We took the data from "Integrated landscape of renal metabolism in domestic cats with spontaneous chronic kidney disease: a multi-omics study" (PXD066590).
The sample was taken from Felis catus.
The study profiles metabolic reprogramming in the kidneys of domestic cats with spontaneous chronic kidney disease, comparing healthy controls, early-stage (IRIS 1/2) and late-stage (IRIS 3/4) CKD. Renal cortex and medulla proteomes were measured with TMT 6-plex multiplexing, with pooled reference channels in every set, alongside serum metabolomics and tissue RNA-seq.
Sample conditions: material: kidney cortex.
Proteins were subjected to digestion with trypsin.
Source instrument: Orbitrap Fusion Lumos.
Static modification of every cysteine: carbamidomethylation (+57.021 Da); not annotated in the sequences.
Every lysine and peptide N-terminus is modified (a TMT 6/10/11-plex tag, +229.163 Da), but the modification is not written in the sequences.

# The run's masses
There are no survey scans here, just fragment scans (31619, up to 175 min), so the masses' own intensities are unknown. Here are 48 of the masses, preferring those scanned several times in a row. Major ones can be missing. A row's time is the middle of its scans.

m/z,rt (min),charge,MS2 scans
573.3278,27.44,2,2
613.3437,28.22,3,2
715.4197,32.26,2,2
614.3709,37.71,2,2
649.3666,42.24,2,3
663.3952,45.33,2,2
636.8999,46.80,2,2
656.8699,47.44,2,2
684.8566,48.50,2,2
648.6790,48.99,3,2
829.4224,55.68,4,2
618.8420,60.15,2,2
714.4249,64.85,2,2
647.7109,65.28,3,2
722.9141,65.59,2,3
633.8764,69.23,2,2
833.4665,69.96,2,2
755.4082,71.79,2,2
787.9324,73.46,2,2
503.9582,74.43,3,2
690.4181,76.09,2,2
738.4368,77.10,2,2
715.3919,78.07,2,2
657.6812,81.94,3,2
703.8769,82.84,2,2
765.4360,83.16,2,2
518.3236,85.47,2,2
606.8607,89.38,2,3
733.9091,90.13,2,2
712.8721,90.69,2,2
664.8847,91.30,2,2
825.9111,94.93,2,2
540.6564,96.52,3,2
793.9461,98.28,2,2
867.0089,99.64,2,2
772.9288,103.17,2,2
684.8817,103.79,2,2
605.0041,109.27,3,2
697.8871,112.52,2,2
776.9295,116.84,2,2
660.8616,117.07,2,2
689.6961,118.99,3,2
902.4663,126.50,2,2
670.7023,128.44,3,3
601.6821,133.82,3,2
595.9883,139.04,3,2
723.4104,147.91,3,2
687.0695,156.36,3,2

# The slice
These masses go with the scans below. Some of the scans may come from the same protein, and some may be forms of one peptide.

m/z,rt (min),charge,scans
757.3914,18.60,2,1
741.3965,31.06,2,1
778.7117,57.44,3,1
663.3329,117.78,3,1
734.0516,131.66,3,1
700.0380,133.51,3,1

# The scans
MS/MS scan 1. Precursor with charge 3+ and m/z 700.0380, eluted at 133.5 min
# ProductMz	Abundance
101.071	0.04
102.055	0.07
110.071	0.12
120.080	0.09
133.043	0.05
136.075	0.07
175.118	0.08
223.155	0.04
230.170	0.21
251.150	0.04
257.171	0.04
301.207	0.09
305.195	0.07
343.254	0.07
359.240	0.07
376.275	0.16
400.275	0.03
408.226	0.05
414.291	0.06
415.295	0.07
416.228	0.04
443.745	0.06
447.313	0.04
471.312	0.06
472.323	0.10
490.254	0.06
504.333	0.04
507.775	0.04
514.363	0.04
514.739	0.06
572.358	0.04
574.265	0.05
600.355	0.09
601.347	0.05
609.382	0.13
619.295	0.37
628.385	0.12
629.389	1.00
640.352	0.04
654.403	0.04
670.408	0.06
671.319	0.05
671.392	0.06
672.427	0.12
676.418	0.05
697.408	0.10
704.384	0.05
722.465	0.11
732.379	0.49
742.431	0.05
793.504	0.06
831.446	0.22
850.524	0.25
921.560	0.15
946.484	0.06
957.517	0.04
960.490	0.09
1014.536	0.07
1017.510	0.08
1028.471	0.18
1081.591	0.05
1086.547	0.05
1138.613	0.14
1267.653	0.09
Labelled peaks: 175.118 = y1, 359.240 = y3, 472.323 = y4, 609.382 = y5, 305.195 = y5^2, 722.465 = y6, 793.504 = y7, 850.524 = y8, 921.560 = y9, 1081.591 = y10, 1138.613 = y11, 1267.653 = y12, 490.254 = b2, 619.295 = b3, 732.379 = b4, 831.446 = b5, 960.490 = b6, 1017.510 = b7, 704.384 = a4, 223.155 = LH-CO internal, 251.150 = LH internal, 102.055 = imm E, 110.071 = imm H, 133.043 = imm C(cam), 230.170 = cleaved tag
Possible peptides: {"MEEIVEGCAGALHILAR": 0.99}
Further peaks fit a co-eluting peptide: IQEAASQGLQFVGVIPQYHCPAR, 4+, precursor 700.37. Ions: 471.312 = b2, 600.355 = b3, 671.392 = b4, 742.431 = b5, 957.517 = b7, 1014.536 = b8, 1028.471 = y8

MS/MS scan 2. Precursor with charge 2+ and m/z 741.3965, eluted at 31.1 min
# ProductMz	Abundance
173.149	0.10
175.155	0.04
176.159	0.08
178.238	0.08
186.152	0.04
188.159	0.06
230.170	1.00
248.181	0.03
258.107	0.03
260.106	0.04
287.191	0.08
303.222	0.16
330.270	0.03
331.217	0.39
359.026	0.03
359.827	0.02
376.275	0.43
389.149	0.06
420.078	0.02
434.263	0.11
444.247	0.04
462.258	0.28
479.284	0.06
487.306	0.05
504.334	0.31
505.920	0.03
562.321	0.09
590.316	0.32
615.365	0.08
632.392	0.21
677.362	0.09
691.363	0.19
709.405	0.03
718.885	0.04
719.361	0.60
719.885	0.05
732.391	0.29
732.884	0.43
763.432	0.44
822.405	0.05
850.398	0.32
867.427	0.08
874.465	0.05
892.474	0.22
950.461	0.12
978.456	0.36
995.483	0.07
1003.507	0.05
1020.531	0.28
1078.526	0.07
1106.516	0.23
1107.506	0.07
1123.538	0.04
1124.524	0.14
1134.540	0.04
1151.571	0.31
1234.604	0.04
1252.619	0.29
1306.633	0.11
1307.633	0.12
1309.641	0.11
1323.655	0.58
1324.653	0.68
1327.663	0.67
Labelled peaks: 376.275 = y1, 504.334 = y2, 632.392 = y3, 763.432 = y4, 892.474 = y5, 1020.531 = y6, 1151.571 = y7, 331.217 = b1, 462.258 = b2, 590.316 = b3, 719.361 = b4, 850.398 = b5, 978.456 = b6, 1106.516 = b7, 487.306 = y2-NH3, 615.365 = y3-NH3, 874.465 = y5-H2O, 1003.507 = y6-NH3, 1134.540 = y7-NH3, 444.247 = b2-H2O, 303.222 = a1, 434.263 = a2, 562.321 = a3, 691.363 = a4, 822.405 = a5, 950.461 = a6, 1078.526 = a7, 732.391 = precursor-H2O^2, 732.884 = precursor-NH3^2, 258.107 = QE internal, 260.106 = MQ internal, 389.149 = MQE internal, 230.170 = cleaved tag
Possible peptides: {"TMQEMQQK": 0.99}

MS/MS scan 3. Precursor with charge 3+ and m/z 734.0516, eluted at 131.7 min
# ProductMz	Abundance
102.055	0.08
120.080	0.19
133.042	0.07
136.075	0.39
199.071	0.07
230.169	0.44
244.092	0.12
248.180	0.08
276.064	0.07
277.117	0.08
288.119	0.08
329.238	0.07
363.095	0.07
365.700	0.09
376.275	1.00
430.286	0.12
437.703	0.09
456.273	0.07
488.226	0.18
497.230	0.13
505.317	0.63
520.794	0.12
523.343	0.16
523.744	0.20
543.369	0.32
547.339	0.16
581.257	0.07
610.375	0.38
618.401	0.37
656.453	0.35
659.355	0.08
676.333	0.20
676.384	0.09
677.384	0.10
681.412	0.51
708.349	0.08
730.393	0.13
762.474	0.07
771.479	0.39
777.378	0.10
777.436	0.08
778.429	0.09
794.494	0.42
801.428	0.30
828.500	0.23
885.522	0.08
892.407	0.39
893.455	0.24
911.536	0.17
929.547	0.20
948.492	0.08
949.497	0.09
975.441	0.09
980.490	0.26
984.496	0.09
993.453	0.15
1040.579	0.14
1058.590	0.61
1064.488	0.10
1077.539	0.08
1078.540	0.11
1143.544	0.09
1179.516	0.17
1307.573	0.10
Labelled peaks: 376.275 = y1, 523.343 = y2, 610.375 = y3, 681.412 = y4, 794.494 = y5, 676.333 = b4, 777.378 = b5, 892.407 = b6, 993.453 = b7, 1064.488 = b8, 1179.516 = b9, 1307.573 = b10, 975.441 = b7-H2O, 288.119 = DTA internal, 102.055 = imm E, 120.080 = imm F, 230.169 = cleaved tag
Possible peptides: {"ETTDTDTADQVIASFK": 0.99}

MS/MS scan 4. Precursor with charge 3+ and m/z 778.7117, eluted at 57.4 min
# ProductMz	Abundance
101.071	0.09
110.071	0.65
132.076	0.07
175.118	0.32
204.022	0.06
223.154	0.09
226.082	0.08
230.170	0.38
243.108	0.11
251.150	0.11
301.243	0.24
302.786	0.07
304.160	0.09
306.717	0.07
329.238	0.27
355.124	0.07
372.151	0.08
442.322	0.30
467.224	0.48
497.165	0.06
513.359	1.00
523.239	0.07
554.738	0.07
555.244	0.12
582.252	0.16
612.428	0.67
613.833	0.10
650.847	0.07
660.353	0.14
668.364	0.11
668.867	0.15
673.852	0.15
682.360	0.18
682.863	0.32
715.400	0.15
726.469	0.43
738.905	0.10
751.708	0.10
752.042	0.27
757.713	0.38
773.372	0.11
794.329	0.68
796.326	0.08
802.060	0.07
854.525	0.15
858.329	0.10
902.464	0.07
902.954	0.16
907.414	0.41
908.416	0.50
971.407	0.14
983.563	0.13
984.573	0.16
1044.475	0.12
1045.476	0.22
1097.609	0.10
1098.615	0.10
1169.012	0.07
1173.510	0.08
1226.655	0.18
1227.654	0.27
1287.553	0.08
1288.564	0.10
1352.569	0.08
Labelled peaks: 175.118 = y1, 304.160 = y2, 467.224 = y3, 582.252 = y4, 858.329 = y6, 971.407 = y7, 554.738 = y8^2, 329.238 = b1, 442.322 = b2, 513.359 = b3, 612.428 = b4, 726.469 = b5, 854.525 = b6, 983.563 = b7, 1097.609 = b8, 1226.655 = b9, 682.360 = b10^2, 738.905 = b11^2, 794.329 = y6-CH4SO, 907.414 = y7-CH4SO, 1044.475 = y8-CH4SO, 1173.510 = y9-CH4SO, 1287.553 = y10-CH4SO, 796.326 = y12-NH3^2, 673.852 = b10-NH3^2, 301.243 = a1, 223.154 = HL-CO internal, 243.108 = NQ internal, 251.150 = HL internal, 372.151 = NQE internal, 101.071 = imm Q, 110.071 = imm H, 230.170 = cleaved tag, 1098.615 = b8 isotope, 1227.654 = b9 isotope, 1288.564 = y10-CH4SO isotope
Possible peptides: {"VLAVNQENEHLM(ox)EDYER": 0.99}

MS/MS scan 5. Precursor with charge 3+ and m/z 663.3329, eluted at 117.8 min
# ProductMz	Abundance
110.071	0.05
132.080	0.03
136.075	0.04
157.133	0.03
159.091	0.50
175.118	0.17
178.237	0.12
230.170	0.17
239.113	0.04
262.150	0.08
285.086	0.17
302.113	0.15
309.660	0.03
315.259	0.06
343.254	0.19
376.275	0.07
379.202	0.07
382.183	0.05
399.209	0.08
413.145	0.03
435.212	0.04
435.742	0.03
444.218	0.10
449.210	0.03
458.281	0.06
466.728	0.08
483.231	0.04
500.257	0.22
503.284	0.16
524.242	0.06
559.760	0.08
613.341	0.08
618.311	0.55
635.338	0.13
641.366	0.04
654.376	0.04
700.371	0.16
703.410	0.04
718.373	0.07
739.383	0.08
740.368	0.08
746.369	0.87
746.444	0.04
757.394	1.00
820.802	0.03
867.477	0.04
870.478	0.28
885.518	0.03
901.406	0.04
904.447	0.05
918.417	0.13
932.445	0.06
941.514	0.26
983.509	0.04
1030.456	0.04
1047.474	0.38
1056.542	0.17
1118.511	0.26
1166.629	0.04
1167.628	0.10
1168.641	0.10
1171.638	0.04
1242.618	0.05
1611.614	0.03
Labelled peaks: 175.118 = y1, 262.150 = y2, 399.209 = y3, 500.257 = y4, 613.341 = y5, 700.371 = y6, 757.394 = y7, 379.202 = y7^2, 870.478 = y8, 435.742 = y8^2, 941.514 = y9, 1056.542 = y10, 1242.618 = y11, 343.254 = b1, 503.284 = b2, 618.311 = b3, 746.369 = b4, 932.445 = b5, 1047.474 = b6, 1118.511 = b7, 382.183 = y3-NH3, 483.231 = y4-NH3, 739.383 = y7-H2O, 740.368 = y7-NH3, 1030.456 = b6-NH3, 315.259 = a1, 718.373 = a4, 904.447 = a5, 239.113 = TH internal, 302.113 = WD internal, 110.071 = imm H, 159.091 = imm W, 230.170 = cleaved tag
Possible peptides: {"ICDQWDALGSLTHSR": 0.99}

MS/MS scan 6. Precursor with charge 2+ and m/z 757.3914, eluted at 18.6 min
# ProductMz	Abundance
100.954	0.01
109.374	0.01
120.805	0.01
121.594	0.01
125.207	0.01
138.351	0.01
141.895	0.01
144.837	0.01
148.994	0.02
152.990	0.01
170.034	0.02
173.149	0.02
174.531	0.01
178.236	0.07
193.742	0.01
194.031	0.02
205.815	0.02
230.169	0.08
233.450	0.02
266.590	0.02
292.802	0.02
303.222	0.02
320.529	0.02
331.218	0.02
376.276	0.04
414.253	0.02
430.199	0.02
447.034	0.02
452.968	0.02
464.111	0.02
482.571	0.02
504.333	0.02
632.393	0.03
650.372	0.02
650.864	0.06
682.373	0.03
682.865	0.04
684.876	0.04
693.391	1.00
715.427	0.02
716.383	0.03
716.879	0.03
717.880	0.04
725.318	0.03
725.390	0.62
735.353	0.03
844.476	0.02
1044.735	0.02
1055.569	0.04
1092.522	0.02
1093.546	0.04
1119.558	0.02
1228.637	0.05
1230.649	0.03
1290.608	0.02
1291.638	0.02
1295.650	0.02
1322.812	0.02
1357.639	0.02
Relative to scan 2, this peptide measures about 31.99 Da heavier. The peaks in common include that scan's b1, y1, y2 and y3.
Labelled peaks: 376.276 = y1, 504.333 = y2, 632.393 = y3, 331.218 = b1, 735.353 = b4, 715.427 = y4-CH4SO, 844.476 = y5-CH4SO, 1119.558 = y7-CH4SO, 414.253 = b2-CH4SO, 303.222 = a1, 725.390 = precursor-CH4SO^2, 230.169 = cleaved tag
Possible peptides: {"TM(ox)QEM(ox)QQK": 0.90}

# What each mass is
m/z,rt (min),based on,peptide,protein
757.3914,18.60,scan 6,TM(ox)QEM(ox)QQK,ACTN4
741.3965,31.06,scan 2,TMQEMQQK,ACTN4
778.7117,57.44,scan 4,VLAVNQENEHLM(ox)EDYER,ACTN4
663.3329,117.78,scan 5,ICDQWDALGSLTHSR,ACTN4
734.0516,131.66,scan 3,ETTDTDTADQVIASFK,ACTN4
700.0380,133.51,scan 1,MEEIVEGCAGALHILAR,JUP

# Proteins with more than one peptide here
- Scans 2, 3, 4, 5 and 6: 4 peptides of Actinin alpha 4 (ACTN4, A0ABI8AA22). These scans cover residues 397-413, 437-444, 611-625 and 951-966 of its 1078 residues.